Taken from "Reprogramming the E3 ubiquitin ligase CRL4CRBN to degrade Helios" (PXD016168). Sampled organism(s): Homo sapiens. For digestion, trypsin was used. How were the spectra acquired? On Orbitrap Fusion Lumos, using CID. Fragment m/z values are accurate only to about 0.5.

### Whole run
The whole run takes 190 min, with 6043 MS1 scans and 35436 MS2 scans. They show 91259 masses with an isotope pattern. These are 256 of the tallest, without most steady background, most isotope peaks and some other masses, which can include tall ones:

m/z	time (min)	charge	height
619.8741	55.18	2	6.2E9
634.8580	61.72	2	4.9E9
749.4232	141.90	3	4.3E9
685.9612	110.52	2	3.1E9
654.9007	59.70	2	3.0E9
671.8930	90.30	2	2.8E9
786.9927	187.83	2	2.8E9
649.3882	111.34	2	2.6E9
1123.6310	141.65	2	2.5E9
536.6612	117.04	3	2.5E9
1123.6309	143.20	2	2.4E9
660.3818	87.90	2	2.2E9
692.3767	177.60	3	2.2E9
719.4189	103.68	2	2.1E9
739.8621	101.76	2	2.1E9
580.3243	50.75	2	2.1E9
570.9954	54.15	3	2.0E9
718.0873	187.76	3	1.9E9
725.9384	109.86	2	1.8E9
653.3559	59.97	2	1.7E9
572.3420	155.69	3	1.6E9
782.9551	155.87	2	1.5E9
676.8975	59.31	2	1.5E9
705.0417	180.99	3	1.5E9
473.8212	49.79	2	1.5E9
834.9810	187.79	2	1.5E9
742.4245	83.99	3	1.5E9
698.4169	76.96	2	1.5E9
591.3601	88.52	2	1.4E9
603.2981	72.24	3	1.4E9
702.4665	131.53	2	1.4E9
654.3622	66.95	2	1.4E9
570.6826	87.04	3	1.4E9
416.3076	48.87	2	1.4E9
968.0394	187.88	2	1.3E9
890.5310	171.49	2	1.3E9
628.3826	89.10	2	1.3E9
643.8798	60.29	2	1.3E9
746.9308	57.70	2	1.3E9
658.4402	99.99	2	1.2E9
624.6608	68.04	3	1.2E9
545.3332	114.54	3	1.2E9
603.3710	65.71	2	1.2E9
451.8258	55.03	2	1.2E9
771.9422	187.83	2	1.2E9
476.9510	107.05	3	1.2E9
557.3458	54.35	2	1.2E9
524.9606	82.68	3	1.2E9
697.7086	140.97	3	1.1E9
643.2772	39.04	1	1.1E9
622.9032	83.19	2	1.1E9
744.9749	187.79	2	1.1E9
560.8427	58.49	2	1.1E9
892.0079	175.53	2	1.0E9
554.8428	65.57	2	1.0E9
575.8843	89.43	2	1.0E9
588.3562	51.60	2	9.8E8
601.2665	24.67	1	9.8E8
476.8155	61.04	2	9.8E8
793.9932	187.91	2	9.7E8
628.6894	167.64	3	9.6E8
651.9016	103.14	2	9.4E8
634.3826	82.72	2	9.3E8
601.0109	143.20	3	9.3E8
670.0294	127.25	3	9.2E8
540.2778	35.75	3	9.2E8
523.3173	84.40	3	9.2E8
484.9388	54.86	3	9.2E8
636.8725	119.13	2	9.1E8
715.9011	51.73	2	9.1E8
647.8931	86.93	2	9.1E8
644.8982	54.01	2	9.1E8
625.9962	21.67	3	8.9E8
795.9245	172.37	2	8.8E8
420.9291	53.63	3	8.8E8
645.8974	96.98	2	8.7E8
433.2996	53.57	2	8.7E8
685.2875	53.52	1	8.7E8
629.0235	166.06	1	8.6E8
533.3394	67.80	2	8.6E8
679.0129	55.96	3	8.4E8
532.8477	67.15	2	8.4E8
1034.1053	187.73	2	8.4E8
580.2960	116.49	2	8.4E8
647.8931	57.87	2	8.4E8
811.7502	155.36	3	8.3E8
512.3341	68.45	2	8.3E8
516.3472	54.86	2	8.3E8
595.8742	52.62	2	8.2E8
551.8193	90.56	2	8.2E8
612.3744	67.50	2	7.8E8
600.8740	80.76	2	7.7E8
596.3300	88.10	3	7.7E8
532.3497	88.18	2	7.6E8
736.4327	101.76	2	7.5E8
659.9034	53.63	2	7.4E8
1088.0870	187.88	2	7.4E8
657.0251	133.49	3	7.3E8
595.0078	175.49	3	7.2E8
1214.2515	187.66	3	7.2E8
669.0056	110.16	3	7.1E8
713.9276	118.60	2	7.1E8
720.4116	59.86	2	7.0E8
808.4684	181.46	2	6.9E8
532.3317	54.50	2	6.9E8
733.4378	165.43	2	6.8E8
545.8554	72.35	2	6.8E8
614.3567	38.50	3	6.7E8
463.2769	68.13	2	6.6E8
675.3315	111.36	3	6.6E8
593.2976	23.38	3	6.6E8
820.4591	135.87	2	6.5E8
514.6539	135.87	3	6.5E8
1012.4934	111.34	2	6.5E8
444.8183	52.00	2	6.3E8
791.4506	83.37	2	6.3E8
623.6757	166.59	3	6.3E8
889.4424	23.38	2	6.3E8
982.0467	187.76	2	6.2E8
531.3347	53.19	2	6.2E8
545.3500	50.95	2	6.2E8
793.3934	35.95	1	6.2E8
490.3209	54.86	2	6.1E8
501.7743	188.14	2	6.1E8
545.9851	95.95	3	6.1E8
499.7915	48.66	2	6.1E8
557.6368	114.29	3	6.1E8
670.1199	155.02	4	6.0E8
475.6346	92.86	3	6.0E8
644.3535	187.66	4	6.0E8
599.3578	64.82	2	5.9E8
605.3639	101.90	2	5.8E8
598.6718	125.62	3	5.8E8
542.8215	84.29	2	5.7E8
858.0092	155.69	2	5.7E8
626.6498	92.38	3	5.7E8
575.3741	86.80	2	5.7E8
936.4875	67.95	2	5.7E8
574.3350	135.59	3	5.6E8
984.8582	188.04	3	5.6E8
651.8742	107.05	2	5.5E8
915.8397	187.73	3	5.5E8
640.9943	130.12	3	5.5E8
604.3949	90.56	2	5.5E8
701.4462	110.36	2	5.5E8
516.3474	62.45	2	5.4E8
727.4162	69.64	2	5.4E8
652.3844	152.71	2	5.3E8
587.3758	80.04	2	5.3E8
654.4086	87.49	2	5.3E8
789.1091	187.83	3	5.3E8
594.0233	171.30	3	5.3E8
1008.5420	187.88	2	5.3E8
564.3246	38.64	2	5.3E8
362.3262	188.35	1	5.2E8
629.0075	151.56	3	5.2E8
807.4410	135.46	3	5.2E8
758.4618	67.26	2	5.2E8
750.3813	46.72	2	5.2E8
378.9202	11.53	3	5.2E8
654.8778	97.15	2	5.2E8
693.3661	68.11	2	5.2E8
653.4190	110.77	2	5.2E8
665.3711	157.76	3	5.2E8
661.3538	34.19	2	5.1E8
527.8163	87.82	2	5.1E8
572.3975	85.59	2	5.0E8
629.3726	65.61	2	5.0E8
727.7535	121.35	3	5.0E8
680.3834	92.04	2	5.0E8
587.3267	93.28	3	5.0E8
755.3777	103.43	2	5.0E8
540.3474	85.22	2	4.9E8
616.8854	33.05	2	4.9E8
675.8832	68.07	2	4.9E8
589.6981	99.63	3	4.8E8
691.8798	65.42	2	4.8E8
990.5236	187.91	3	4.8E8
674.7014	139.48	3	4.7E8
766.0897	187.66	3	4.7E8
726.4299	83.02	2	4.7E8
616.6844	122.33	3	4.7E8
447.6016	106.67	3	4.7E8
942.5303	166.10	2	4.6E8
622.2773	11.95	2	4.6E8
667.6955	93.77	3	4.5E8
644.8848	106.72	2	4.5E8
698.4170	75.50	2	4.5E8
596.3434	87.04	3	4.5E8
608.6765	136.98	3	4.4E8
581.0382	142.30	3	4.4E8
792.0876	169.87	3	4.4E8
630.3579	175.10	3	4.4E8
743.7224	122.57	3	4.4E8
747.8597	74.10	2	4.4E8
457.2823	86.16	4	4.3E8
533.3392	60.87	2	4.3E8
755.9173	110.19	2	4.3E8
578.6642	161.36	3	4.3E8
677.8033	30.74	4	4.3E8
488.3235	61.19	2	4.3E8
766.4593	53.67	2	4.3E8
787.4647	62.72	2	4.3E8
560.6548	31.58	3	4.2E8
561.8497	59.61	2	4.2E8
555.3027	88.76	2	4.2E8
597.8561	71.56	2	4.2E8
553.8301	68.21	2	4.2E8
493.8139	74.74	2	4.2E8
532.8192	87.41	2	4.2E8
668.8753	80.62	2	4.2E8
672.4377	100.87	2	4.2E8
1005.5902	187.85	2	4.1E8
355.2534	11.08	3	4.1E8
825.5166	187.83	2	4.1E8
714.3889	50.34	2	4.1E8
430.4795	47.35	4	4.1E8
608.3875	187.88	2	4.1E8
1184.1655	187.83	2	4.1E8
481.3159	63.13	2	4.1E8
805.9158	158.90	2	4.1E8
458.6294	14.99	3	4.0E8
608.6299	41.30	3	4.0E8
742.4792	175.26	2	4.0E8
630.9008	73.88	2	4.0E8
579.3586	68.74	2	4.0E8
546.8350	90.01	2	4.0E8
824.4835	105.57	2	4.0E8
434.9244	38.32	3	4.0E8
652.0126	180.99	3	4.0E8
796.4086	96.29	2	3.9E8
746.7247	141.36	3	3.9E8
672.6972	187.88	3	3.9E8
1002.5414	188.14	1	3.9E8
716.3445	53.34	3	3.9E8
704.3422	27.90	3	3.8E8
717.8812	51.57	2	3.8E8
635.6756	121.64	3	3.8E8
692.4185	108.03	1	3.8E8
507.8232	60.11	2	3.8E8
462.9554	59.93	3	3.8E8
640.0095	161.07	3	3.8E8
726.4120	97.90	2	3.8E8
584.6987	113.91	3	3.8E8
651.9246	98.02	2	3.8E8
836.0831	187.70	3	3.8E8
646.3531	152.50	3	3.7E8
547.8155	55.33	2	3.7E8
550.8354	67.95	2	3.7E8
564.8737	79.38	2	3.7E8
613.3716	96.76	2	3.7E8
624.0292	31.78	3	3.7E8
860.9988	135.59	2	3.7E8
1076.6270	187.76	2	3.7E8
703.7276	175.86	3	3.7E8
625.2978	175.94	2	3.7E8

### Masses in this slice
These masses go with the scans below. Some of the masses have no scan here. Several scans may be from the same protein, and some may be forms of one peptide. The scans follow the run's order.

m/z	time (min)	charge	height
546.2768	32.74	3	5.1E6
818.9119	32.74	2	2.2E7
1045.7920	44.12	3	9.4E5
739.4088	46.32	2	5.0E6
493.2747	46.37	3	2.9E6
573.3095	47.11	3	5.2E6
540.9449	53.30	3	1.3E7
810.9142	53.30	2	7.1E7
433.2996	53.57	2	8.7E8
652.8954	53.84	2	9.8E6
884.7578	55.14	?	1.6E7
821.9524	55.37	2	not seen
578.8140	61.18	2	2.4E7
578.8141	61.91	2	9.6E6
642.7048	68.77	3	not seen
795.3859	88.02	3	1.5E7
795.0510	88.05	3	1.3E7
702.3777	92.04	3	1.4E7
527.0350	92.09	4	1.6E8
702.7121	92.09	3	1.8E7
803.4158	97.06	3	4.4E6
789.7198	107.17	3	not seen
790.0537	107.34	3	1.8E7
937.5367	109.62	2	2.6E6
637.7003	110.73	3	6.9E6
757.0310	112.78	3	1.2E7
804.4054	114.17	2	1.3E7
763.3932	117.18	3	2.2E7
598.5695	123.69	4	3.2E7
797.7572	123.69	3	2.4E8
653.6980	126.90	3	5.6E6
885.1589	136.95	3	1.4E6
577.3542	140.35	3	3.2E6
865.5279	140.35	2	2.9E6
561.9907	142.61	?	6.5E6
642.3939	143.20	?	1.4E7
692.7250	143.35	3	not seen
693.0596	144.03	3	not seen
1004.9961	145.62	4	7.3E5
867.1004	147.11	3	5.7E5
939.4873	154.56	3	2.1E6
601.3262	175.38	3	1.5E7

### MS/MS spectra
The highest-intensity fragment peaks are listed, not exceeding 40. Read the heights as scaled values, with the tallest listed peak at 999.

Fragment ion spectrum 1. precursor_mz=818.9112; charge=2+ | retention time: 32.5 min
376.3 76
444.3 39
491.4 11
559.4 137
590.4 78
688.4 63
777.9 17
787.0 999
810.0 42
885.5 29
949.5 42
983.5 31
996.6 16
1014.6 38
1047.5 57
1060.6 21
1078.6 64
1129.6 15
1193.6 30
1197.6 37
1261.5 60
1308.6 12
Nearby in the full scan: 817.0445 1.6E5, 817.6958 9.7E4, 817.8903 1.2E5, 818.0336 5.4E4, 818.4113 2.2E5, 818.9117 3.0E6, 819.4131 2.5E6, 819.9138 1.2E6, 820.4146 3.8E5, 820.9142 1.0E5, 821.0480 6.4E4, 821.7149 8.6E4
Peak labels:
mz,ion
376.3,y1
444.3,b2
491.4,y2
559.4,b3
590.4,y3
810.0,prec-H2O(2+)
949.5,y6
1047.5,b7
1060.6,y7-H2O
1078.6,y7
1193.6,y8
1261.5,b9
1308.6,y9
Possible sequences:
1. (tmt)-VDDEPM(ox)DVDK(tmt) | 99%
From: Protein Red (IK, Q13123)

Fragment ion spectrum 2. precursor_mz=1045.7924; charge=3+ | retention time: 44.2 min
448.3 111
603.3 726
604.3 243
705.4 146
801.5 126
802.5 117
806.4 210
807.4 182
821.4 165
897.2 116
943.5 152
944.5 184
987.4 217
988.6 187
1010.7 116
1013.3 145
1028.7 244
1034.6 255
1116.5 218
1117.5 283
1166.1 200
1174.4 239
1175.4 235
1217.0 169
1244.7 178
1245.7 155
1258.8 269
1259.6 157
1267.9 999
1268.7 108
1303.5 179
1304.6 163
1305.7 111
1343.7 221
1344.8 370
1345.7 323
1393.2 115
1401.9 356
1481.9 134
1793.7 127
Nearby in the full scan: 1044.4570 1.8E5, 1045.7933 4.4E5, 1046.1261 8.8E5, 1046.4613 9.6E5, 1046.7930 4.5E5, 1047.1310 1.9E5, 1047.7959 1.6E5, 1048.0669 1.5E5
Peak labels:
mz,ion
448.3,y3
603.3,b3
604.3,b3 iso1
705.4,y5
801.5,b5
806.4,y6
897.2,y15(2+)
943.5,y7
987.4,b6
1010.7,y17(2+)
1116.5,b7
1117.5,y9
1174.4,y10
1303.5,y11
1304.6,y11 iso1
1343.7,b9
1344.8,b21(2+)
Possible sequences:
1. (tmt)-EEDPTWEQVC(cam)NSQEGSSHTQEIC(cam)R | 99%
From: PiggyBac transposable element-derived protein 1 (PGBD1, Q96JS3)

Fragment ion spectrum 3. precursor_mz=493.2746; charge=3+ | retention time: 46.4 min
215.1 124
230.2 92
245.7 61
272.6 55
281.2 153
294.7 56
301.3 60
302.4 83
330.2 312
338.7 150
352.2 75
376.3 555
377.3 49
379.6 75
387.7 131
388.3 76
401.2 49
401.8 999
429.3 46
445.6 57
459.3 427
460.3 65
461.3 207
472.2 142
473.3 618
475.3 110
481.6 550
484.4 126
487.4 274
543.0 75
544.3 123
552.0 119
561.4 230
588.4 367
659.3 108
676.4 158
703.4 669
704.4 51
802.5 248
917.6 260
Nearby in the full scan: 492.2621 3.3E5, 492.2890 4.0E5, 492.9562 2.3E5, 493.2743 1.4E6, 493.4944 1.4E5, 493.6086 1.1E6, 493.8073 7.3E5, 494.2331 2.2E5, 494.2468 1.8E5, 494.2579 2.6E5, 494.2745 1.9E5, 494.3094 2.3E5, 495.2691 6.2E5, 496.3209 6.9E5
Peak labels:
mz,ion
245.7,y2(2+)
281.2,y3(2+)
294.7,b3(2+)
338.7,y4(2+)
352.2,b4(2+)
376.3,y1
377.3,y1 iso1
388.3,y5(2+)
401.8,b5(2+)
459.3,b6(2+)
461.3,a2
472.2,y2-H2O or b2-NH3
473.3,y2-NH3
487.4,prec-H2O(3+)
543.0,b8-H2O(2+)
544.3,y3-NH3
552.0,b8(2+)
561.4,y3
588.4,b3
659.3,y4-NH3
676.4,y4
703.4,b4
704.4,b4 iso1
802.5,b5
917.6,b6
Possible sequences:
1. (tmt)-C(cam)VVDVDANK(tmt) | 99%
From: Kinesin-like protein KIF13B (KIF13B, Q9NQT8)

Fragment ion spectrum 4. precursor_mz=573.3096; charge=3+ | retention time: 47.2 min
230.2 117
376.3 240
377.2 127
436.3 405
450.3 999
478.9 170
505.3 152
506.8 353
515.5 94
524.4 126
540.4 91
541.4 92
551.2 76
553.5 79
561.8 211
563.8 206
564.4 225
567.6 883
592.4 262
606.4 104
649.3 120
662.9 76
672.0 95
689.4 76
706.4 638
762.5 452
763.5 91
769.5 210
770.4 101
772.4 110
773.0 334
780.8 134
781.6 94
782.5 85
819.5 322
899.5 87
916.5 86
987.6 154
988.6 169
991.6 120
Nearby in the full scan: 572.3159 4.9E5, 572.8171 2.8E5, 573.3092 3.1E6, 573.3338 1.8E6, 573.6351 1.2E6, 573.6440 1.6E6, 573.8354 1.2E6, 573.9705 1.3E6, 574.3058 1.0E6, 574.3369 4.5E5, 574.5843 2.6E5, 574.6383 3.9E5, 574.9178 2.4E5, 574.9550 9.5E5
Peak labels:
mz,ion
376.3,y1
450.3,b5(2+)
478.9,y6(2+)
505.3,y2
506.8,b6(2+)
563.8,b7(2+)
567.6,prec-H2O(3+)
592.4,y3
649.3,b3
662.9,b9-H2O(2+)
672.0,b9(2+)
689.4,y4-NH3
706.4,y4
762.5,b4
763.5,b4 iso1
819.5,y5
899.5,b5
Possible sequences:
1. (tmt)-MC(cam)QLHLNSEK(tmt) | 99%
From: Transcription factor E2-alpha (TCF3, P15923)

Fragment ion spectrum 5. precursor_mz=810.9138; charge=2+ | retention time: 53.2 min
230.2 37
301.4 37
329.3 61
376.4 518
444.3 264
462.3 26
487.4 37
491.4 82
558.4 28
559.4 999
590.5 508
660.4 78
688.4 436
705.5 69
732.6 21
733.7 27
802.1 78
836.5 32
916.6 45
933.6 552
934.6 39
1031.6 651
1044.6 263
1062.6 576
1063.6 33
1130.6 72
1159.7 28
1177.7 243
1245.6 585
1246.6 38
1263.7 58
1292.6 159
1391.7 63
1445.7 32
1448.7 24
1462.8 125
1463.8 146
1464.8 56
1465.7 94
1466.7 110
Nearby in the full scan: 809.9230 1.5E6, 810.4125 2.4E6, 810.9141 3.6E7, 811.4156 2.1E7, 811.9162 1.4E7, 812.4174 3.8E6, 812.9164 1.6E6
Compared with scan 1, the neutral mass is about 15.99 Da lighter. The peaks in common include scan 1's b2, b3, y1, y2 and y3. Moved by the same mass: scan 1's b7 to 1031.6, b9 to 1245.6, y6 to 933.6, y7 to 1062.6, y8 to 1177.7.
Peak labels:
mz,ion
301.4,a1
329.3,b1
376.4,y1
444.3,b2
491.4,y2
559.4,b3
590.5,y3
660.4,a4
688.4,b4
705.5,y4
802.1,prec-H2O(2+)
836.5,y5
933.6,y6
934.6,y6 iso1
1031.6,b7
1044.6,y7-H2O
1062.6,y7
1063.6,y7 iso1
1130.6,b8
1159.7,y8-H2O
1177.7,y8
1245.6,b9
1246.6,b9 iso1
1292.6,y9
Possible sequences:
1. (tmt)-VDDEPMDVDK(tmt) | 99%
From: Protein Red (IK, Q13123)

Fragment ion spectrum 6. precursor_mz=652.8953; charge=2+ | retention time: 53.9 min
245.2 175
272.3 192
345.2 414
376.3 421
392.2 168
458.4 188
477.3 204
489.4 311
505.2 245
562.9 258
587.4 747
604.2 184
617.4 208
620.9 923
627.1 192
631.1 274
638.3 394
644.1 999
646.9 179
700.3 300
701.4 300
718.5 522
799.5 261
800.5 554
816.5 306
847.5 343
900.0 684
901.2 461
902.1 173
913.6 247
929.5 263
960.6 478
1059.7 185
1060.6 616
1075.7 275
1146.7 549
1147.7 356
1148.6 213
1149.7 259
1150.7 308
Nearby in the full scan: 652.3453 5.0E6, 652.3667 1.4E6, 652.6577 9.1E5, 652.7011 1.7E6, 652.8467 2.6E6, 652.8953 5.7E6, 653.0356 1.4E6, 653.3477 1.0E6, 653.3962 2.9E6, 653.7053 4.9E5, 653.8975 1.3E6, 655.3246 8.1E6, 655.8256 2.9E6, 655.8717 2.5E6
Peak labels:
mz,ion
345.2,b1
376.3,y1
458.4,b2
489.4,y2
587.4,b3
617.4,y3
644.1,prec-H2O(2+)
718.5,y4
799.5,b5-NH3
816.5,b5
847.5,y5
929.5,b6
960.6,y6
Possible sequences:
1. (tmt)-DLETQLK(tmt) | 99%
From: Centrosomal protein of 290 kDa (CEP290, O15078)

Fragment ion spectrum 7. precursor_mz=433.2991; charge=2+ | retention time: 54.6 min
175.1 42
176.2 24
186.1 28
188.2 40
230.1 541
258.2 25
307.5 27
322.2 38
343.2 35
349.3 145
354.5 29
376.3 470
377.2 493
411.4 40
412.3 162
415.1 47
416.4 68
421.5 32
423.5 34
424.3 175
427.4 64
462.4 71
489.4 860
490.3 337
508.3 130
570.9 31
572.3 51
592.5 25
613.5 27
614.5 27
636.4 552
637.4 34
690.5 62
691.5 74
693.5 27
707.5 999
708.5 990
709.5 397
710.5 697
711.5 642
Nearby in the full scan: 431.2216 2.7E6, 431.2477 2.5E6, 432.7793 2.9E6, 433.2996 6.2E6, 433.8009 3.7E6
Peak labels: none
Possible sequences: none found

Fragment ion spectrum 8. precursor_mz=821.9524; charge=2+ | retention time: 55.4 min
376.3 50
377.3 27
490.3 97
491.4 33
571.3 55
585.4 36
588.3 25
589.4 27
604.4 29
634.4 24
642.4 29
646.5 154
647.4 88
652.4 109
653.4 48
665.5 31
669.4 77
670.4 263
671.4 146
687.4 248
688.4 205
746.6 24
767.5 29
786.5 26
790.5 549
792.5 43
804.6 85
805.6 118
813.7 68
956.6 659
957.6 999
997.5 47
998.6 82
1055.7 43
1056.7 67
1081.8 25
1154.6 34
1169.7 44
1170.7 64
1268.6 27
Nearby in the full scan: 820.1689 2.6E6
Peak labels:
mz,ion
376.3,y1
490.3,y2
491.4,y2 iso1
571.3,b6-NH3
585.4,y9(2+)
588.3,b6
589.4,y3
646.5,y4
669.4,b7-H2O
670.4,b7-NH3
671.4,b7-NH3 iso1
687.4,b7
767.5,b8-NH3
956.6,y7
997.5,b10
1055.7,y8
1169.7,y9
Possible sequences:
1. SGSLENVPNVGVNK(tmt) | 99%
From: Biliverdin reductase A (BLVRA, P53004)

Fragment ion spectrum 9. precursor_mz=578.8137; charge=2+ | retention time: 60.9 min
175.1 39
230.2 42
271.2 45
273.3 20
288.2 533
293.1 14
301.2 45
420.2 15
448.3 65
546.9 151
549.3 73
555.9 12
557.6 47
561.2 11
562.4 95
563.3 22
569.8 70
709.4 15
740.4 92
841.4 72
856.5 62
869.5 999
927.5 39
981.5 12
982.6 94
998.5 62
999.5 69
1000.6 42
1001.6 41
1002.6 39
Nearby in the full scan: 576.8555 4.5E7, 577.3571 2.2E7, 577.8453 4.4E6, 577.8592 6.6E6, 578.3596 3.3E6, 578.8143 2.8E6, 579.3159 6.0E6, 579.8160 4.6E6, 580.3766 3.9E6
Peak labels:
mz,ion
175.1,y1
271.2,y2-NH3
273.3,a1
288.2,y2
301.2,b1
420.2,a2
448.3,b2
549.3,a3
562.4,y4-H2O
569.8,prec-H2O(2+)
709.4,y5
740.4,b4
841.4,a5
856.5,y6
869.5,b5
982.6,b6
Possible sequences:
1. (tmt)-AFEYEIR | 98%
From: Mitotic checkpoint serine/threonine-protein kinase BUB1 beta (BUB1B, O60566)

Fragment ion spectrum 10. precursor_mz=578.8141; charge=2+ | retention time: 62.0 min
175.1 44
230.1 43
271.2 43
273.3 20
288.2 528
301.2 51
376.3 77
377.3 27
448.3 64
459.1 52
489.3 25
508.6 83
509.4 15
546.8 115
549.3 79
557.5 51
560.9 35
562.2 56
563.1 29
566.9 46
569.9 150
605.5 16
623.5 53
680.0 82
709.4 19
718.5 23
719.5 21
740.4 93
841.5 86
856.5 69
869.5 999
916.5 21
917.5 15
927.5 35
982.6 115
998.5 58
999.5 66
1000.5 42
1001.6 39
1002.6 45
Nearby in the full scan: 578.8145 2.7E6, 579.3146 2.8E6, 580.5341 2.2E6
The same precursor as scan 9. The peaks in common include scan 9's b2, b4, b5, b6, y1, y2, y5 and y6.
Peak labels:
mz,ion
175.1,y1
271.2,y2-NH3
273.3,a1
288.2,y2
301.2,b1
448.3,b2
549.3,a3
562.2,y4-H2O
569.9,prec-H2O(2+)
709.4,y5
740.4,b4
841.5,a5
856.5,y6
869.5,b5
982.6,b6
Possible sequences:
1. (tmt)-AFEYEIR | 95%
From: Mitotic checkpoint serine/threonine-protein kinase BUB1 beta (BUB1B, O60566)

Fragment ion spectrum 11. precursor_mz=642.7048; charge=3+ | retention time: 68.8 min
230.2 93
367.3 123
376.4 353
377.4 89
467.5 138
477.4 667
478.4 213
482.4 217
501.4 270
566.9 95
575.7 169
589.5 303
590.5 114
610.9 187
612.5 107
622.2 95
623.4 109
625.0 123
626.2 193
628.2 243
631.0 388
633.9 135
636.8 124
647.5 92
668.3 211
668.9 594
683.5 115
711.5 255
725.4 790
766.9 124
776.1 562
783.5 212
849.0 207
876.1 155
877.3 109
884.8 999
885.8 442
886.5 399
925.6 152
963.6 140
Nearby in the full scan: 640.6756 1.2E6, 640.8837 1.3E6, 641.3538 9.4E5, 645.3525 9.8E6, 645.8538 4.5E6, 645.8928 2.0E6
Peak labels:
mz,ion
367.3,y2(2+)
376.4,y1
377.4,y1 iso1
482.4,b6(2+) or y4(2+)
636.8,prec-H2O(3+)
683.5,y7(2+)
776.1,b9(2+)
783.5,y9(2+)
963.6,y4 or b6
Possible sequences:
1. (tmt)-MTVC(cam)LETEK(tmt)K(tmt) | 90%
From: Biliverdin reductase A (BLVRA, P53004)

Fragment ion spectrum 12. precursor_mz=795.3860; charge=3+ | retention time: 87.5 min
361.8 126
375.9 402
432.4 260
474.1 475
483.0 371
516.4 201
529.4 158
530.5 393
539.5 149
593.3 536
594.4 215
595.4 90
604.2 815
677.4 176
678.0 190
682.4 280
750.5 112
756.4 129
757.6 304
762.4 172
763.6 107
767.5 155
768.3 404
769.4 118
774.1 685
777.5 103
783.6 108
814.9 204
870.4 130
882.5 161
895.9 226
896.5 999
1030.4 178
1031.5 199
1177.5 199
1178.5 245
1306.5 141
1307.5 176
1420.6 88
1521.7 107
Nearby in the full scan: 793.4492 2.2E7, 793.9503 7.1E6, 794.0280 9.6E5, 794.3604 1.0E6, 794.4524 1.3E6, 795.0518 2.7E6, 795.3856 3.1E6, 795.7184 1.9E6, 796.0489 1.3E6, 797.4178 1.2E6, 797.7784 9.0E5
Peak labels:
mz,ion
375.9,b6(2+)
432.4,b7(2+)
483.0,b8(2+)
516.4,b4
530.5,b9-H2O(2+)
539.5,b9(2+)
593.3,y5
594.4,y5 iso1
604.2,b10(2+)
677.4,b11(2+)
750.5,b6
756.4,y6
757.6,b12(2+)
870.4,y7
895.9,b14(2+)
1030.4,y8
1031.5,b17(2+)
1177.5,y9
1306.5,y10
Possible sequences:
1. (tmt)-AAGSPHLTLEFC(cam)NYPSSM(ox)R as its M+1 isotope | 99%
From: Target of EGR1 protein 1 (TOE1, Q96GM8)

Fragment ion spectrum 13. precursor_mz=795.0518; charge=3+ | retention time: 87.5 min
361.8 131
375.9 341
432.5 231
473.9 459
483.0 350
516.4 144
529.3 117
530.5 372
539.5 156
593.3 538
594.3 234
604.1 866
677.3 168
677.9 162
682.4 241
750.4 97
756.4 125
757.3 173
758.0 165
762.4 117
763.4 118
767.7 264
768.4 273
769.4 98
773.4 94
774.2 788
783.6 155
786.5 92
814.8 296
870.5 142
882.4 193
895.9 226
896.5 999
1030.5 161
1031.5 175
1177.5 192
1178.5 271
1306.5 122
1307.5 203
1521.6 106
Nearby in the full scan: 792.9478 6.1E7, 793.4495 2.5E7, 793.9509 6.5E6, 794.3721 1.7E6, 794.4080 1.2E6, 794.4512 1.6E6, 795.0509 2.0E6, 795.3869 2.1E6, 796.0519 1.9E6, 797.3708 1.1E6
Peak labels:
mz,ion
375.9,b6(2+)
432.5,b7(2+)
483.0,b8(2+)
516.4,b4
530.5,b9-H2O(2+)
539.5,b9(2+)
593.3,y5
594.3,y5 iso1
604.1,b10(2+)
677.3,b11(2+)
750.4,b6
756.4,y6
757.3,b12(2+)
814.8,b13(2+)
870.5,y7
895.9,b14(2+)
1030.5,y8
1031.5,b17(2+)
1177.5,y9
1306.5,y10
Possible sequences:
1. (tmt)-AAGSPHLTLEFC(cam)NYPSSM(ox)R | 99%
From: Target of EGR1 protein 1 (TOE1, Q96GM8)

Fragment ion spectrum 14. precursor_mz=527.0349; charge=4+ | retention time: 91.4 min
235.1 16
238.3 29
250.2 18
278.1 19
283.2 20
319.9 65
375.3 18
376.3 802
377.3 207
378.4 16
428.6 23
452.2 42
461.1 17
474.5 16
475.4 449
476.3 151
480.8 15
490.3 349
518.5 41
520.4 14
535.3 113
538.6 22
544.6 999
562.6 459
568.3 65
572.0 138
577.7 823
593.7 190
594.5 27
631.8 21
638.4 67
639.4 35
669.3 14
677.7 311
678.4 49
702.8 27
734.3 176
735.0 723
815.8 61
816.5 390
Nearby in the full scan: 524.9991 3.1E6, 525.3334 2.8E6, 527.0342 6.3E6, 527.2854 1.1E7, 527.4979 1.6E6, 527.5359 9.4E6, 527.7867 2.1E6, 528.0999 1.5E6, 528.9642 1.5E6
Peak labels:
mz,ion
238.3,y2(2+)
319.9,y3(2+)
376.3,y1
377.3,y1 iso1
475.4,y2
476.3,y2 iso1
490.3,b11(3+)
544.6,b12(3+)
577.7,b13(3+)
593.7,b8(2+)
638.4,y3
639.4,y3 iso1
677.7,b10(2+)
734.3,b11(2+) or y4-H2O
815.8,b12(2+)
Possible sequences:
1. (tmt)-C(cam)HGHFGLFPANYVK(tmt) | 90%
From: Hematopoietic lineage cell-specific protein (HCLS1, P14317)

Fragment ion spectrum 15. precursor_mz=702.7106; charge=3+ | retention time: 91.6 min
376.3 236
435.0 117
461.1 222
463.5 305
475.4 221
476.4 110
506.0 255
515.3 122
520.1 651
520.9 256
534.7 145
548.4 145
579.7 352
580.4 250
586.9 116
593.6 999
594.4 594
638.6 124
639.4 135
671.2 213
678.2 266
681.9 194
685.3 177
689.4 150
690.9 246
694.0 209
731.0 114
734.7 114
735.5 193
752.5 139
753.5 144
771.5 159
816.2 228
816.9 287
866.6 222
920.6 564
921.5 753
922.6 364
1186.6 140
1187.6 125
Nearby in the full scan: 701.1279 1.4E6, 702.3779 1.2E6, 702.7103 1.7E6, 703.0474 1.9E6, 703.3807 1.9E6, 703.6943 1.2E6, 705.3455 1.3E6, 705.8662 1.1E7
Peak labels:
mz,ion
376.3,y1
435.0,b5(2+)
463.5,b6(2+)
475.4,y2
520.1,b7(2+)
534.7,y7(2+)
593.6,b8(2+)
638.6,y3
734.7,b11(2+)
735.5,y4-NH3
752.5,y4
816.2,b12(2+)
920.6,y6
Possible sequences:
1. (tmt)-C(cam)HGHFGLFPANYVK(tmt) as its M+1 isotope | 98%
From: Hematopoietic lineage cell-specific protein (HCLS1, P14317)

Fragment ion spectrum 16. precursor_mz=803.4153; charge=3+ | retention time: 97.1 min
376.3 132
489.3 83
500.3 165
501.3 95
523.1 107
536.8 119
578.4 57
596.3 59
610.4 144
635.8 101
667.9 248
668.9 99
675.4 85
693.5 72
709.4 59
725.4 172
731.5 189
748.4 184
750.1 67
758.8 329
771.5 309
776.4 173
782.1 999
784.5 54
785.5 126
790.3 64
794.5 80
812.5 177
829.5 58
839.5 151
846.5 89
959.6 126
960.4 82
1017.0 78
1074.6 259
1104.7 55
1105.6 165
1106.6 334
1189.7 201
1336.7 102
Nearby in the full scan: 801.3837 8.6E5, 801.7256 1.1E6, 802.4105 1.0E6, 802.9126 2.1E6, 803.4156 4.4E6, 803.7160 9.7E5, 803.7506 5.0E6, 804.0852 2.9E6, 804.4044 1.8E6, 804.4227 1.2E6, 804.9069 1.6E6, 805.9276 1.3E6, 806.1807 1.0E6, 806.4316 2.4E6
Peak labels:
mz,ion
376.3,y1
489.3,y2
536.8,b7(2+)
610.4,b8(2+)
667.9,b9(2+)
675.4,b4
725.4,b10(2+)
731.5,y4
782.1,b11(2+)
784.5,a5
794.5,b5-H2O
812.5,b5
829.5,y5-NH3
839.5,b12(2+)
846.5,y5
959.6,y6
1017.0,b15(2+)
1074.6,y7
1189.7,y8
1336.7,y9
Possible sequences:
1. (tmt)-M(ox)ALNHPYFN(deam)DLDNQIK(tmt) | 99%
From: Cyclin-dependent kinase 1 (CDK1, P06493)

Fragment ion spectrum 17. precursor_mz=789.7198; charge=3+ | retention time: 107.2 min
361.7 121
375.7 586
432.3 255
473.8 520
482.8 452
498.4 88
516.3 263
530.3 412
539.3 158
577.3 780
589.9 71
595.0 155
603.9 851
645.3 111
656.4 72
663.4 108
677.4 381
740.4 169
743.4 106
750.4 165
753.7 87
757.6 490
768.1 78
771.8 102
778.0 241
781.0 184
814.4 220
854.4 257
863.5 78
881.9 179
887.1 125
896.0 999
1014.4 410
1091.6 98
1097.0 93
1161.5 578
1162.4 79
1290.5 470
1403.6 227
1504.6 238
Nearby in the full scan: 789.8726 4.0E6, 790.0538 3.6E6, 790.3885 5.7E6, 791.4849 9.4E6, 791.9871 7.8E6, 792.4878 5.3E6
Relative to scan 13, this peptide measures about 16.00 Da lighter. The peaks in common include scan 13's b7(2+), b8(2+), b9(2+), b10(2+), b11(2+), b12(2+), b13(2+) and b14(2+). Shifted by that mass: scan 13's y5 to 577.3, y6 to 740.4, y7 to 854.4, y8 to 1014.4, y9 to 1161.5.
Peak labels:
mz,ion
375.7,b6(2+)
432.3,b7(2+)
482.8,b8(2+)
498.4,b4-H2O
516.3,b4
530.3,b9-H2O(2+)
539.3,b9(2+)
577.3,y5
595.0,b10-H2O(2+)
603.9,b10(2+)
677.4,b11(2+)
740.4,y6
750.4,b6
757.6,b12(2+)
814.4,b13(2+)
854.4,y7
863.5,b7
887.1,b14-H2O(2+)
896.0,b14(2+)
1014.4,y8
1097.0,b18(2+)
1161.5,y9
1162.4,y9 iso1
1290.5,y10
1403.6,y11
1504.6,y12
Possible sequences:
1. (tmt)-AAGSPHLTLEFC(cam)NYPSSMR | 99%
From: Target of EGR1 protein 1 (TOE1, Q96GM8)

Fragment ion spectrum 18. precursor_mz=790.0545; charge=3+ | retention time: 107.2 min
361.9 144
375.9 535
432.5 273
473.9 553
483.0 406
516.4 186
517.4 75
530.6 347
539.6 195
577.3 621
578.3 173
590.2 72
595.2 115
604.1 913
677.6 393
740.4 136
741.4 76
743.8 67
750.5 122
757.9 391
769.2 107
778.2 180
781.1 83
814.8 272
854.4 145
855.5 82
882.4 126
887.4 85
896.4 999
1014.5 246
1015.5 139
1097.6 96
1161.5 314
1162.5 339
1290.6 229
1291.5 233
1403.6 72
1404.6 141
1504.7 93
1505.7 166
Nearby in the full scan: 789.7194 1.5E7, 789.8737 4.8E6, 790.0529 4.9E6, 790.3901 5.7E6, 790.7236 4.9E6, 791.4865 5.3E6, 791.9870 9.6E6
Peak labels:
mz,ion
375.9,b6(2+)
432.5,b7(2+)
483.0,b8(2+)
516.4,b4
517.4,b4 iso1
530.6,b9-H2O(2+)
539.6,b9(2+)
577.3,y5
578.3,y5 iso1
604.1,b10(2+)
677.6,b11(2+)
740.4,y6
741.4,y6 iso1
743.8,y12-H2O(2+)
750.5,b6
757.9,b12(2+)
814.8,b13(2+)
854.4,y7
855.5,y7 iso1
896.4,b14(2+)
1014.5,y8
1015.5,y8 iso1
1161.5,y9
1290.6,y10
1291.5,y10 iso1
1403.6,y11
1504.7,y12
Possible sequences:
1. (tmt)-AAGSPHLTLEFC(cam)NYPSSMR as its M+1 isotope | 98%
From: Target of EGR1 protein 1 (TOE1, Q96GM8)

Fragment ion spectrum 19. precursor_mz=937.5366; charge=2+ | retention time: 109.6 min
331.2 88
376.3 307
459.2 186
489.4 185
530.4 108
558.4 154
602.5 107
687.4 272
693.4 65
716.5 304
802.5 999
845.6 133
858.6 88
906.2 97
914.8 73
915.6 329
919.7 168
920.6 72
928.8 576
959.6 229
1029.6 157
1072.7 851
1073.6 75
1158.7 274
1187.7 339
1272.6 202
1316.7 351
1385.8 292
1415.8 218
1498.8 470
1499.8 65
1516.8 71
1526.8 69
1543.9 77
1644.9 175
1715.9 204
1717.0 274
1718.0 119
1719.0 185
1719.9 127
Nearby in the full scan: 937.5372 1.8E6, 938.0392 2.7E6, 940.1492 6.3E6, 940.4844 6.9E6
Peak labels:
mz,ion
331.2,b1
376.3,y1
459.2,b2
489.4,y2
530.4,a3
558.4,b3
602.5,y3
687.4,b4
716.5,y4
802.5,b5
845.6,y5
915.6,b6
928.8,prec-H2O(2+)
959.6,y6
1029.6,b7
1072.7,y7
1073.6,y7 iso1
1158.7,b8
1187.7,y8
1272.6,b9
1316.7,y9
1385.8,b10
1415.8,y10
1498.8,b11
1499.8,b11 iso1
1526.8,y11-NH3
1543.9,y11
Possible sequences:
1. (tmt)-TQVEDLNENLLK(tmt) | 99%
From: Centrosomal protein of 290 kDa (CEP290, O15078)

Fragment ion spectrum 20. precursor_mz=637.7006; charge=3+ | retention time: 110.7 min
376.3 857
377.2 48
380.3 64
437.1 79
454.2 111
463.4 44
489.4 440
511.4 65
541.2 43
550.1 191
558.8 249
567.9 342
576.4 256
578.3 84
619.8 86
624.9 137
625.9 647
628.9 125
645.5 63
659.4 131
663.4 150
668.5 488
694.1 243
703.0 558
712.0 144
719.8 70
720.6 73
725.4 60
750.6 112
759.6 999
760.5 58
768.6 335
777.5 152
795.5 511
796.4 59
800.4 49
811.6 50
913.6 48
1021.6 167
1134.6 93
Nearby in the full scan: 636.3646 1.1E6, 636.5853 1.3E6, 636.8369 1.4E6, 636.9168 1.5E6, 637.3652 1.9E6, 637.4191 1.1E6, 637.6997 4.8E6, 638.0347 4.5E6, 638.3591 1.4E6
Peak labels:
mz,ion
376.3,y1
377.2,y1 iso1
489.4,y2
511.4,b7(2+)
550.1,y8-H2O(2+)
558.8,y8(2+) or b8-H2O(2+)
567.9,b8(2+)
576.4,y3
624.9,b9(2+)
645.5,y4-H2O
659.4,b10-H2O(2+)
663.4,y4
668.5,b10(2+)
703.0,b11-H2O(2+)
712.0,b11(2+)
725.4,y11-H2O(2+)
759.6,b12-H2O(2+)
768.6,b12(2+)
777.5,y5
795.5,b5
796.4,b5 iso1
1021.6,b7
1134.6,b8
Possible sequences:
1. (tmt)-TLSTYPELNSSIK(tmt) | 99%
From: Vacuolar protein sorting-associated protein 26B (VPS26B, Q4G0F5)

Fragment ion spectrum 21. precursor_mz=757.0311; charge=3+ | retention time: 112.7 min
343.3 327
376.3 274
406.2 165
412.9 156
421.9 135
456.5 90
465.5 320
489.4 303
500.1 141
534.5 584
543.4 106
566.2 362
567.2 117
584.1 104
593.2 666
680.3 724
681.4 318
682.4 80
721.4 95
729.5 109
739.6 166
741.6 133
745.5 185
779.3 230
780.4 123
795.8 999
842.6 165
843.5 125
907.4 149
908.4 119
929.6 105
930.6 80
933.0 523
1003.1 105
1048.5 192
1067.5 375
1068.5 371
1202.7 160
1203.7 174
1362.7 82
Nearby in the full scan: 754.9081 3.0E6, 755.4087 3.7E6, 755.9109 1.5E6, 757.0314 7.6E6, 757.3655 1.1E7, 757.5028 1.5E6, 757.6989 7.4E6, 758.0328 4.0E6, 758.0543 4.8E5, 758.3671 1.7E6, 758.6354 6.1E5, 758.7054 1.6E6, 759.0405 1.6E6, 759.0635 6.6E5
Peak labels:
mz,ion
343.3,b1
406.2,y3
421.9,b6(2+)
465.5,b7(2+)
534.5,y8(2+)
543.4,b9-H2O(2+)
566.2,y4
567.2,y4 iso1
584.1,y9(2+)
593.2,b10-H2O(2+)
680.3,y5
681.4,y5 iso1
729.5,b5
779.3,y6
780.4,y6 iso1
795.8,b13(2+)
842.6,b6
907.4,y7
929.6,b7
1048.5,b17(2+)
1067.5,y8
1202.7,b10
1362.7,b11
Possible sequences:
1. (tmt)-IPGMTLSSSVC(cam)QVNC(cam)C(cam)AR | 99%
From: Mitotic checkpoint serine/threonine-protein kinase BUB1 beta (BUB1B, O60566)

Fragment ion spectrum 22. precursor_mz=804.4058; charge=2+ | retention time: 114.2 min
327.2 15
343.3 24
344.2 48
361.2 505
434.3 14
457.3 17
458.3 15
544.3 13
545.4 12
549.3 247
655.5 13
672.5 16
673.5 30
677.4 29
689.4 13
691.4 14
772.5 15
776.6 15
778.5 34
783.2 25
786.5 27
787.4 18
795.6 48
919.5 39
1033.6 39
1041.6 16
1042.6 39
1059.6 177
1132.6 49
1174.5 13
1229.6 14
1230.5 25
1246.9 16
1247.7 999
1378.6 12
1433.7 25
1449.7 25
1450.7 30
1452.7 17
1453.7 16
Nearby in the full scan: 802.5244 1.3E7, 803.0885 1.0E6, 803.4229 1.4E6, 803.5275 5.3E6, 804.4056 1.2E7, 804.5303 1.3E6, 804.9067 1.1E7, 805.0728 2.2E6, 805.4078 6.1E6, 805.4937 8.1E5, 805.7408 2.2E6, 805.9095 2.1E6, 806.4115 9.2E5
Peak labels:
mz,ion
343.3,y2-H2O
344.2,y2-NH3
361.2,y2
434.3,b2
549.3,b3
677.4,b4
778.5,a5
795.6,prec-H2O(2+)
919.5,b6
1033.6,b7
1042.6,y8-NH3
1059.6,y8
1132.6,b8
1230.5,b9-NH3
1247.7,b9
1433.7,b10
Possible sequences:
1. (tmt)-GFDQELNVDWR | 99%
From: Cap-specific mRNA (nucleoside-2'-O-)-methyltransferase 1 (CMTR1, Q8N1G2)

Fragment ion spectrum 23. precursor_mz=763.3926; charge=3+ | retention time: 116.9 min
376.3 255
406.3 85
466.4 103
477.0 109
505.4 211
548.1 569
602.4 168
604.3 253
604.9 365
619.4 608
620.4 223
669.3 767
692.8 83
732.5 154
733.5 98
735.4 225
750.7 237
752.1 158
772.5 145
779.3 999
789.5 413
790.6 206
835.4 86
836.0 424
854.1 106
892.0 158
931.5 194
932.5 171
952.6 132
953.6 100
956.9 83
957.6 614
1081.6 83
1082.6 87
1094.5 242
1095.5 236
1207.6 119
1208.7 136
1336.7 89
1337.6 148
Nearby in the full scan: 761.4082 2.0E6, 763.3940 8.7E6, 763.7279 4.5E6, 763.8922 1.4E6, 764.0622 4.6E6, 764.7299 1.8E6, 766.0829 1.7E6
Peak labels:
mz,ion
376.3,y1
466.4,b6(2+)
477.0,y6(2+)
505.4,y2
548.1,b7(2+)
602.4,y3-NH3
604.3,b8(2+)
619.4,y3
620.4,y3 iso1
669.3,b9(2+)
732.5,y4
750.7,b10(2+)
772.5,y5-NH3
779.3,b11(2+)
789.5,y5
790.6,y5 iso1
835.4,b12(2+)
931.5,b6
952.6,y6
953.6,y6 iso1
956.9,b14(2+)
1081.6,y7
1094.5,b7
1207.6,b8
1336.7,b9
Possible sequences:
1. (tmt)-AENNC(cam)LYIEYGINEK(tmt) | 99%
From: Sterile alpha motif domain-containing protein 9 (SAMD9, Q5K651)

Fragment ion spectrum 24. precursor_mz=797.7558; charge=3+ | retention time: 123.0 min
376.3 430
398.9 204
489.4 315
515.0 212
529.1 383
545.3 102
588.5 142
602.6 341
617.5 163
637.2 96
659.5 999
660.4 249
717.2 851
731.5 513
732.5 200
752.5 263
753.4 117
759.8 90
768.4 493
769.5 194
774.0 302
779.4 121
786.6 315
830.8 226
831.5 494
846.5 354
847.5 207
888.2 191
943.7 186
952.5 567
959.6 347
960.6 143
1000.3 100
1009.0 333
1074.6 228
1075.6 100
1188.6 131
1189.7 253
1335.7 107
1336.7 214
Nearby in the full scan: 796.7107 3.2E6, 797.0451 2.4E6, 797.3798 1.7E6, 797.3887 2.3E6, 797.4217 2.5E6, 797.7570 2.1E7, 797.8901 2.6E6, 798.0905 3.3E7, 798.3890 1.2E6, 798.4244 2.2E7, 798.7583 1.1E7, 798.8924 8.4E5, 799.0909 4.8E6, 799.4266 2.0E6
Compared with scan 16, the neutral mass is about 16.98 Da lighter. Shared peaks include that scan's y1, y2, y4, y5, y6 and y7. Moved by the same mass, divided by the ion's charge: scan 16's b10(2+) to 717.2, b12(2+) to 830.8.
Peak labels:
mz,ion
376.3,y1
398.9,b5(2+)
489.4,y2
529.1,b7(2+)
545.3,b3
602.6,b8(2+)
617.5,y3
659.5,b9(2+) or b4
717.2,b10(2+)
731.5,y4
732.5,y4 iso1
768.4,a5
779.4,b5-NH3
830.8,b12(2+)
846.5,y5
847.5,y5 iso1
888.2,b13(2+)
959.6,y6
960.6,y6 iso1
1074.6,y7
1075.6,y7 iso1
1188.6,y8
1335.7,y9
Possible sequences:
1. (tmt)-MALNHPYFNDLDNQIK(tmt) | 99%
From: Cyclin-dependent kinase 1 (CDK1, P06493)

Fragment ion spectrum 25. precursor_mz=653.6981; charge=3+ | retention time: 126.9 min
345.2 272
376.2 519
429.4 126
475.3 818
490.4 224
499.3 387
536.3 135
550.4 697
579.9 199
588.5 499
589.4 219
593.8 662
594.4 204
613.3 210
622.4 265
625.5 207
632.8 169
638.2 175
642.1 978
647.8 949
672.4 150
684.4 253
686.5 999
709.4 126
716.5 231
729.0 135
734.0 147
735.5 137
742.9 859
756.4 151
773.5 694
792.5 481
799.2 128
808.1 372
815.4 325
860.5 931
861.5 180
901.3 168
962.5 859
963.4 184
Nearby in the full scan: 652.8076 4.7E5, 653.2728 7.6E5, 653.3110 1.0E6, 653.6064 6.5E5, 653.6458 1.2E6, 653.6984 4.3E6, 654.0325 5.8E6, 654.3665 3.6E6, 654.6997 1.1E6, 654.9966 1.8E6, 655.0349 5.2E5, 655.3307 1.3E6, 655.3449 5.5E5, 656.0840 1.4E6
Peak labels:
mz,ion
345.2,b1
376.2,y1
475.3,y2
490.4,y7-H2O(2+)
499.3,y7(2+)
550.4,b7(2+)
588.5,y3
589.4,y3 iso1
593.8,b8(2+)
613.3,b9-H2O(2+)
622.4,b9(2+)
647.8,prec-H2O(3+)
684.4,b4
686.5,b10(2+)
716.5,y4
734.0,b11-H2O(2+)
742.9,b11(2+)
773.5,y5
792.5,b12(2+)
808.1,y12(2+)
815.4,b5
860.5,y6
861.5,y6 iso1
962.5,b6
963.4,b6 iso1
Possible sequences:
1. (tmt)-DPIEMFHSGQLVK(tmt) | 99%
From: tRNA-dihydrouridine(20a/20b) synthase [NAD(P)+]-like (DUS4L, O95620)

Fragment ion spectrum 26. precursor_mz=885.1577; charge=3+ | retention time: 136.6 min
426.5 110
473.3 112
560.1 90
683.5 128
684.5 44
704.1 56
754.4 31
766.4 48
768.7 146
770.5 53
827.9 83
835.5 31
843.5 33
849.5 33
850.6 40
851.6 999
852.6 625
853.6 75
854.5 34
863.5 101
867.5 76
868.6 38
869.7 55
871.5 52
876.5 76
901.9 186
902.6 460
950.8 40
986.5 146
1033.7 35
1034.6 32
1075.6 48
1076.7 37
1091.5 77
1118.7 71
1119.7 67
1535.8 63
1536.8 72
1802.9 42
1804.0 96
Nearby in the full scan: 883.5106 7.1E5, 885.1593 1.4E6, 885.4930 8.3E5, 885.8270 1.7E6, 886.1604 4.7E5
Peak labels:
mz,ion
426.5,y6(2+)
473.3,y2
560.1,y9(2+)
683.5,y4
684.5,y4 iso1
704.1,b13(2+)
766.4,b7
768.7,b14(2+)
835.5,a8
843.5,b16-H2O(2+)
851.6,y6
863.5,b8
901.9,b17(2+)
986.5,b19(2+)
1075.6,b10
1076.7,b10 iso1
1118.7,y9
1535.8,b14
1536.8,b14 iso1
1802.9,b17
Possible sequences:
1. RSPEAPQPVIAMEEPAVPAPLPK(tmt) | 99%
From: Hematopoietic lineage cell-specific protein (HCLS1, P14317)

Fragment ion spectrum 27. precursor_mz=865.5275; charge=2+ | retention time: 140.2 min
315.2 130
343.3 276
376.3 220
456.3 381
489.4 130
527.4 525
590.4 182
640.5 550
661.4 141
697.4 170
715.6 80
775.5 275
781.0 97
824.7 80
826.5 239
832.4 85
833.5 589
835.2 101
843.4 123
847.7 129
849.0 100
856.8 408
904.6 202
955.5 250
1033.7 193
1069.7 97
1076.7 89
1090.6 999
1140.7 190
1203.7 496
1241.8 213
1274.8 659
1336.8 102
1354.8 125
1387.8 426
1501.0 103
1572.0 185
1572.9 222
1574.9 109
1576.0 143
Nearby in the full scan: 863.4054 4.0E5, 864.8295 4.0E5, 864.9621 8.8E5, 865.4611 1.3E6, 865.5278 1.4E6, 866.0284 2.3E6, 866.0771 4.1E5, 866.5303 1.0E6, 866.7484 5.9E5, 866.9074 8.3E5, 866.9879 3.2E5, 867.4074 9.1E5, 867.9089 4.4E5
Peak labels:
mz,ion
315.2,a1
343.3,b1
376.3,y1
456.3,b2
489.4,y2
527.4,b3
590.4,y3
640.5,b4
661.4,y4
697.4,b5
775.5,y5
826.5,b6
856.8,prec-H2O(2+)
904.6,y6
955.5,b7
1033.7,y7
1069.7,b8
1090.6,y8
1140.7,b9
1203.7,y9
1241.8,b10
1274.8,y10
1336.8,b11-H2O
1354.8,b11
1387.8,y11
Possible sequences:
1. (tmt)-LIALGEENATLK(tmt) | 99%
From: Nuclear factor interleukin-3-regulated protein (NFIL3, Q16649)

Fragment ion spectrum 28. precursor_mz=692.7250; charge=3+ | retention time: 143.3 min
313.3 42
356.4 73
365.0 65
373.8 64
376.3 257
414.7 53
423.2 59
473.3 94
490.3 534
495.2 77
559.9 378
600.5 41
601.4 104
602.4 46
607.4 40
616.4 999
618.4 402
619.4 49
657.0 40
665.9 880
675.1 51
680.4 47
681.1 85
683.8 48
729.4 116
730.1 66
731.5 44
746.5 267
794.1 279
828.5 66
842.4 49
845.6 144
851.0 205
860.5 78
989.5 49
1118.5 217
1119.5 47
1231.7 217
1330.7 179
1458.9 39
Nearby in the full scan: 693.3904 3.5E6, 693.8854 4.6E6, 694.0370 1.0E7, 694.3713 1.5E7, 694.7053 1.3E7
Peak labels:
mz,ion
373.8,y4(2+)
376.3,y1
423.2,y5(2+)
473.3,y2-NH3
490.3,y2
495.2,b7(2+)
559.9,b8(2+)
601.4,y3-NH3
602.4,y3-NH3 iso1
607.4,b9-H2O(2+)
616.4,b9(2+)
618.4,y3 or b4
657.0,b10-H2O(2+)
665.9,b10(2+)
729.4,y4-NH3
731.5,b5
746.5,y4
794.1,b12(2+)
828.5,y5-NH3
845.6,y5
851.0,b13(2+)
860.5,b6
989.5,b7
1118.5,b8
1119.5,b8 iso1
1231.7,b9
1330.7,b10
Possible sequences:
1. (tmt)-TISSLEEEIVQQNK(tmt) | 99%
From: Centrosomal protein of 290 kDa (CEP290, O15078)

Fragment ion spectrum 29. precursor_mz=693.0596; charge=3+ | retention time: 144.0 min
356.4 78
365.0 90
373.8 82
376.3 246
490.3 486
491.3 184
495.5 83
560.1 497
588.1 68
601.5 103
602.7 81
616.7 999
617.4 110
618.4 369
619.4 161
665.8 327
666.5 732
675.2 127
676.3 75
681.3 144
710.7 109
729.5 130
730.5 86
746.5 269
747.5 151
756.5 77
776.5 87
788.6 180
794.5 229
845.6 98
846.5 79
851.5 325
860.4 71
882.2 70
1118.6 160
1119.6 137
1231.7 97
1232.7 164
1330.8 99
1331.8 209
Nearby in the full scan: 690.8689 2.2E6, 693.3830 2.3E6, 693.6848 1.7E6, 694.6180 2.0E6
Peak labels:
mz,ion
373.8,y4(2+)
376.3,y1
490.3,y2
491.3,y2 iso1
495.5,b7(2+)
560.1,b8(2+)
616.7,b9(2+)
618.4,y3 or b4
665.8,b10(2+)
729.5,y4-NH3
746.5,y4
747.5,y4 iso1
845.6,y5
860.4,b6
1118.6,b8
1119.6,b8 iso1
1231.7,b9
1330.8,b10
Possible sequences:
1. (tmt)-TISSLEEEIVQQNK(tmt) as its M+1 isotope | 80%
2. (tmt)-TISSLEEEIVQQ(deam)NK(tmt) | 10%
From: Centrosomal protein of 290 kDa (CEP290, O15078)

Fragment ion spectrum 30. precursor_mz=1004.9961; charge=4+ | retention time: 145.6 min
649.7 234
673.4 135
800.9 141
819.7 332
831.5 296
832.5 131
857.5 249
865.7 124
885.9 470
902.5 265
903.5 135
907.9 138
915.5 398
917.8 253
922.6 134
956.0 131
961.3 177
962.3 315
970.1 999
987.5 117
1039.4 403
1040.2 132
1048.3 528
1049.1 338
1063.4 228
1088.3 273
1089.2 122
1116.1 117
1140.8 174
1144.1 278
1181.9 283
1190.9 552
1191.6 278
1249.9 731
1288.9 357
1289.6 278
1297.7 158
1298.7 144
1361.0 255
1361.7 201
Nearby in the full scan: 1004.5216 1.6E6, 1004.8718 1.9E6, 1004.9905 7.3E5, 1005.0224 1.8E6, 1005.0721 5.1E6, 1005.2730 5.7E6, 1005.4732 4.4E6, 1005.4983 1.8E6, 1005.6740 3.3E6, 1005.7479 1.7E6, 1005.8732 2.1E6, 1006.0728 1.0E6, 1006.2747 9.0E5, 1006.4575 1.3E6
Peak labels:
mz,ion
673.4,y5
819.7,y16(2+)
831.5,y7
832.5,y7 iso1
902.5,y8
903.5,y8 iso1
961.3,b16(2+)
962.3,y19(2+)
1048.3,b18(2+)
1190.9,b21(2+)
1288.9,b23(2+)
1297.7,y12
1298.7,y12 iso1
1361.0,b25(2+)
Possible sequences:
1. (tmt)-ALASIYSPDHSSNNFSSSPSTPVGSPQGLAGTSQWPR | 90%
From: Transcription factor E2-alpha (TCF3, P15923)

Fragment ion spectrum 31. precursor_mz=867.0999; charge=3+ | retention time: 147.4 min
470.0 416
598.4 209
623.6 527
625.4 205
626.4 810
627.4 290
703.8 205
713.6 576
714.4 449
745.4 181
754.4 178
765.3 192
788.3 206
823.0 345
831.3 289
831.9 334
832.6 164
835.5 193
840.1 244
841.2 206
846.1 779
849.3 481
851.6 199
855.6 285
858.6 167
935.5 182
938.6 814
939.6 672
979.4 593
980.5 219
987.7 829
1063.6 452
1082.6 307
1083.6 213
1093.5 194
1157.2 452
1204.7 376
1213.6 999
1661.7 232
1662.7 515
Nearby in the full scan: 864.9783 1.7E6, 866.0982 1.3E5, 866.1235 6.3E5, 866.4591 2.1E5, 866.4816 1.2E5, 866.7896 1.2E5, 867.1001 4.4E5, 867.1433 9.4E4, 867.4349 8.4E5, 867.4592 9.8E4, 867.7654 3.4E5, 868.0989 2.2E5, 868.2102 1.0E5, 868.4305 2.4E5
Peak labels:
mz,ion
470.0,y8(2+)
623.6,y11(2+)
626.4,y5
627.4,y5 iso1
703.8,y12(2+)
713.6,y6
745.4,y13-NH3(2+) or y13-H2O(2+)
765.3,b5
788.3,b12(2+)
831.3,b13(2+)
851.6,y15-H2O(2+)
938.6,y8
979.4,b7
980.5,b7 iso1
987.7,b16(2+)
1082.6,y10
1083.6,y10 iso1
1093.5,b8
1661.7,b13
Possible sequences:
1. (tmt)-M(ox)AGIFDVNTC(cam)YGSPQSPQLIR | 99%
From: Nucleoporin NDC1 (NDC1, Q9BTX1)

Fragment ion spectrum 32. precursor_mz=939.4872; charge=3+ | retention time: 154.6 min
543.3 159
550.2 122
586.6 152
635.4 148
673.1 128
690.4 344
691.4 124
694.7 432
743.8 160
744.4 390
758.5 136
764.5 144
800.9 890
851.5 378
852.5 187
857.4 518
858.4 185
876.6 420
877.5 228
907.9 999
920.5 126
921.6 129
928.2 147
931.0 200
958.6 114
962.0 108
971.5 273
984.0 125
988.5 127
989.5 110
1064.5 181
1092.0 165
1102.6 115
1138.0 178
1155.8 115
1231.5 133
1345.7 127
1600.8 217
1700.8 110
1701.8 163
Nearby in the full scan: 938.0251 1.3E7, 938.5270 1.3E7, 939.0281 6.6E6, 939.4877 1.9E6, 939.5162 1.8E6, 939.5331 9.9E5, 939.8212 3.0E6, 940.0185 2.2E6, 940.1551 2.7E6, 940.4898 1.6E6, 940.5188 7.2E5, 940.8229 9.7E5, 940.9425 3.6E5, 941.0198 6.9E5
Peak labels:
mz,ion
543.3,b3
635.4,y3
673.1,y9(2+) or b9(2+)
690.4,b4
691.4,b4 iso1
764.5,y4
800.9,y11(2+)
851.5,y5
852.5,y5 iso1
857.4,y12(2+)
876.6,b5
877.5,b5 iso1
962.0,y14-H2O(2+)
971.5,y6-NH3 or y14(2+)
984.0,b14(2+)
988.5,y6
1092.0,b16(2+)
1102.6,b7
1138.0,y16(2+)
1155.8,b17(2+)
1231.5,y8
1600.8,y11
1700.8,b12
Possible sequences:
1. (tmt)-SLLFWPENQQLDQHSEQMK(tmt) | 99%
From: Sterile alpha motif domain-containing protein 9 (SAMD9, Q5K651)

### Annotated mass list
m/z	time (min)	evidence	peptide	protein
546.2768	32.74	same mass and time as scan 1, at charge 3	(tmt)-VDDEPM(ox)DVDK(tmt)	IK
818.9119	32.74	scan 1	(tmt)-VDDEPM(ox)DVDK(tmt)	IK
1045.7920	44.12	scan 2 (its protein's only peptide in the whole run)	(tmt)-EEDPTWEQVC(cam)NSQEGSSHTQEIC(cam)R	PGBD1 (rests on one peptide)
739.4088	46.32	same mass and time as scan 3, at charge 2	(tmt)-C(cam)VVDVDANK(tmt)	KIF13B
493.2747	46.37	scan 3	(tmt)-C(cam)VVDVDANK(tmt)	KIF13B
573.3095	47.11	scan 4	(tmt)-MC(cam)QLHLNSEK(tmt)	TCF3
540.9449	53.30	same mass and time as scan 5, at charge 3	(tmt)-VDDEPMDVDK(tmt)	IK
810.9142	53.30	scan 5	(tmt)-VDDEPMDVDK(tmt)	IK
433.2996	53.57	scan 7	unknown	-
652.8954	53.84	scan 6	(tmt)-DLETQLK(tmt)	CEP290
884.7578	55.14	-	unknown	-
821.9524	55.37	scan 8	SGSLENVPNVGVNK(tmt)	BLVRA
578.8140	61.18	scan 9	(tmt)-AFEYEIR	BUB1B
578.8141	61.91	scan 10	(tmt)-AFEYEIR	BUB1B
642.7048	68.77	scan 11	(tmt)-MTVC(cam)LETEK(tmt)K(tmt)	BLVRA
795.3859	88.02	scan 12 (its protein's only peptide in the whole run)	(tmt)-AAGSPHLTLEFC(cam)NYPSSM(ox)R as its M+1 isotope	TOE1 (rests on one peptide)
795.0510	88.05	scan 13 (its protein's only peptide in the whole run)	(tmt)-AAGSPHLTLEFC(cam)NYPSSM(ox)R	TOE1 (rests on one peptide)
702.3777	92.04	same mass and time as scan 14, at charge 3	(tmt)-C(cam)HGHFGLFPANYVK(tmt)	HCLS1
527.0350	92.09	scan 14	(tmt)-C(cam)HGHFGLFPANYVK(tmt)	HCLS1
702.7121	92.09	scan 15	(tmt)-C(cam)HGHFGLFPANYVK(tmt) as its M+1 isotope	HCLS1
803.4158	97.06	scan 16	(tmt)-M(ox)ALNHPYFN(deam)DLDNQIK(tmt)	CDK1
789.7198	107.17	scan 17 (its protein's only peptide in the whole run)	(tmt)-AAGSPHLTLEFC(cam)NYPSSMR	TOE1 (rests on one peptide)
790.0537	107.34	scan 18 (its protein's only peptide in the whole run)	(tmt)-AAGSPHLTLEFC(cam)NYPSSMR as its M+1 isotope	TOE1 (rests on one peptide)
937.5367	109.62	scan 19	(tmt)-TQVEDLNENLLK(tmt)	CEP290
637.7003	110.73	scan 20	(tmt)-TLSTYPELNSSIK(tmt)	VPS26B
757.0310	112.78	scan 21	(tmt)-IPGMTLSSSVC(cam)QVNC(cam)C(cam)AR	BUB1B
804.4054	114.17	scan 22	(tmt)-GFDQELNVDWR	CMTR1
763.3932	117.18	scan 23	(tmt)-AENNC(cam)LYIEYGINEK(tmt)	SAMD9
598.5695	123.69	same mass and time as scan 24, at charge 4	(tmt)-MALNHPYFNDLDNQIK(tmt)	CDK1
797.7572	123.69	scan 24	(tmt)-MALNHPYFNDLDNQIK(tmt)	CDK1
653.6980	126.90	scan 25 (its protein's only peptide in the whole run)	(tmt)-DPIEMFHSGQLVK(tmt)	DUS4L (rests on one peptide)
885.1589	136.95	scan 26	RSPEAPQPVIAMEEPAVPAPLPK(tmt)	HCLS1
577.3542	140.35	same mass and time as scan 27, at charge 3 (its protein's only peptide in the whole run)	(tmt)-LIALGEENATLK(tmt)	NFIL3 (rests on one peptide)
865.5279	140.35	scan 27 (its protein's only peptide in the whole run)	(tmt)-LIALGEENATLK(tmt)	NFIL3 (rests on one peptide)
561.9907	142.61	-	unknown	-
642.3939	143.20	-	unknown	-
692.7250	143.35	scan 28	(tmt)-TISSLEEEIVQQNK(tmt)	CEP290
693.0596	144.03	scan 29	(tmt)-TISSLEEEIVQQNK(tmt) as its M+1 isotope (uncertain)	CEP290
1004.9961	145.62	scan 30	(tmt)-ALASIYSPDHSSNNFSSSPSTPVGSPQGLAGTSQWPR	TCF3
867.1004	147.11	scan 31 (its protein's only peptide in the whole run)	(tmt)-M(ox)AGIFDVNTC(cam)YGSPQSPQLIR	NDC1 (rests on one peptide)
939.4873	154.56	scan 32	(tmt)-SLLFWPENQQLDQHSEQMK(tmt)	SAMD9
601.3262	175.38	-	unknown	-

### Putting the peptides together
- Scans 4 and 30: 2 peptides of Transcription factor E2-alpha (TCF3, P15923). These scans cover residues 335-371 and 575-584 of its 654 residues.
- Scans 6, 19, 28 and 29: 3 peptides of Centrosomal protein of 290 kDa (CEP290, O15078). These scans cover residues 1385-1398, 1789-1800 and 2387-2393 of its 2479 residues.
- Scans 8 and 11: 2 peptides of Biliverdin reductase A (BLVRA, P53004). These scans cover residues 201-210 and 235-248 of its 296 residues.
- Scans 9, 10 and 21: 2 peptides of Mitotic checkpoint serine/threonine-protein kinase BUB1 beta (BUB1B, O60566). These scans cover residues 61-67 and 489-506 of its 1050 residues.
- Scans 14, 15 and 26: 2 peptides of Hematopoietic lineage cell-specific protein (HCLS1, P14317). These scans cover residues 274-296 and 470-483 of its 486 residues.
- Scans 23 and 32: 2 peptides of Sterile alpha motif domain-containing protein 9 (SAMD9, Q5K651). These scans cover residues 1436-1454 and 1534-1548 of its 1589 residues.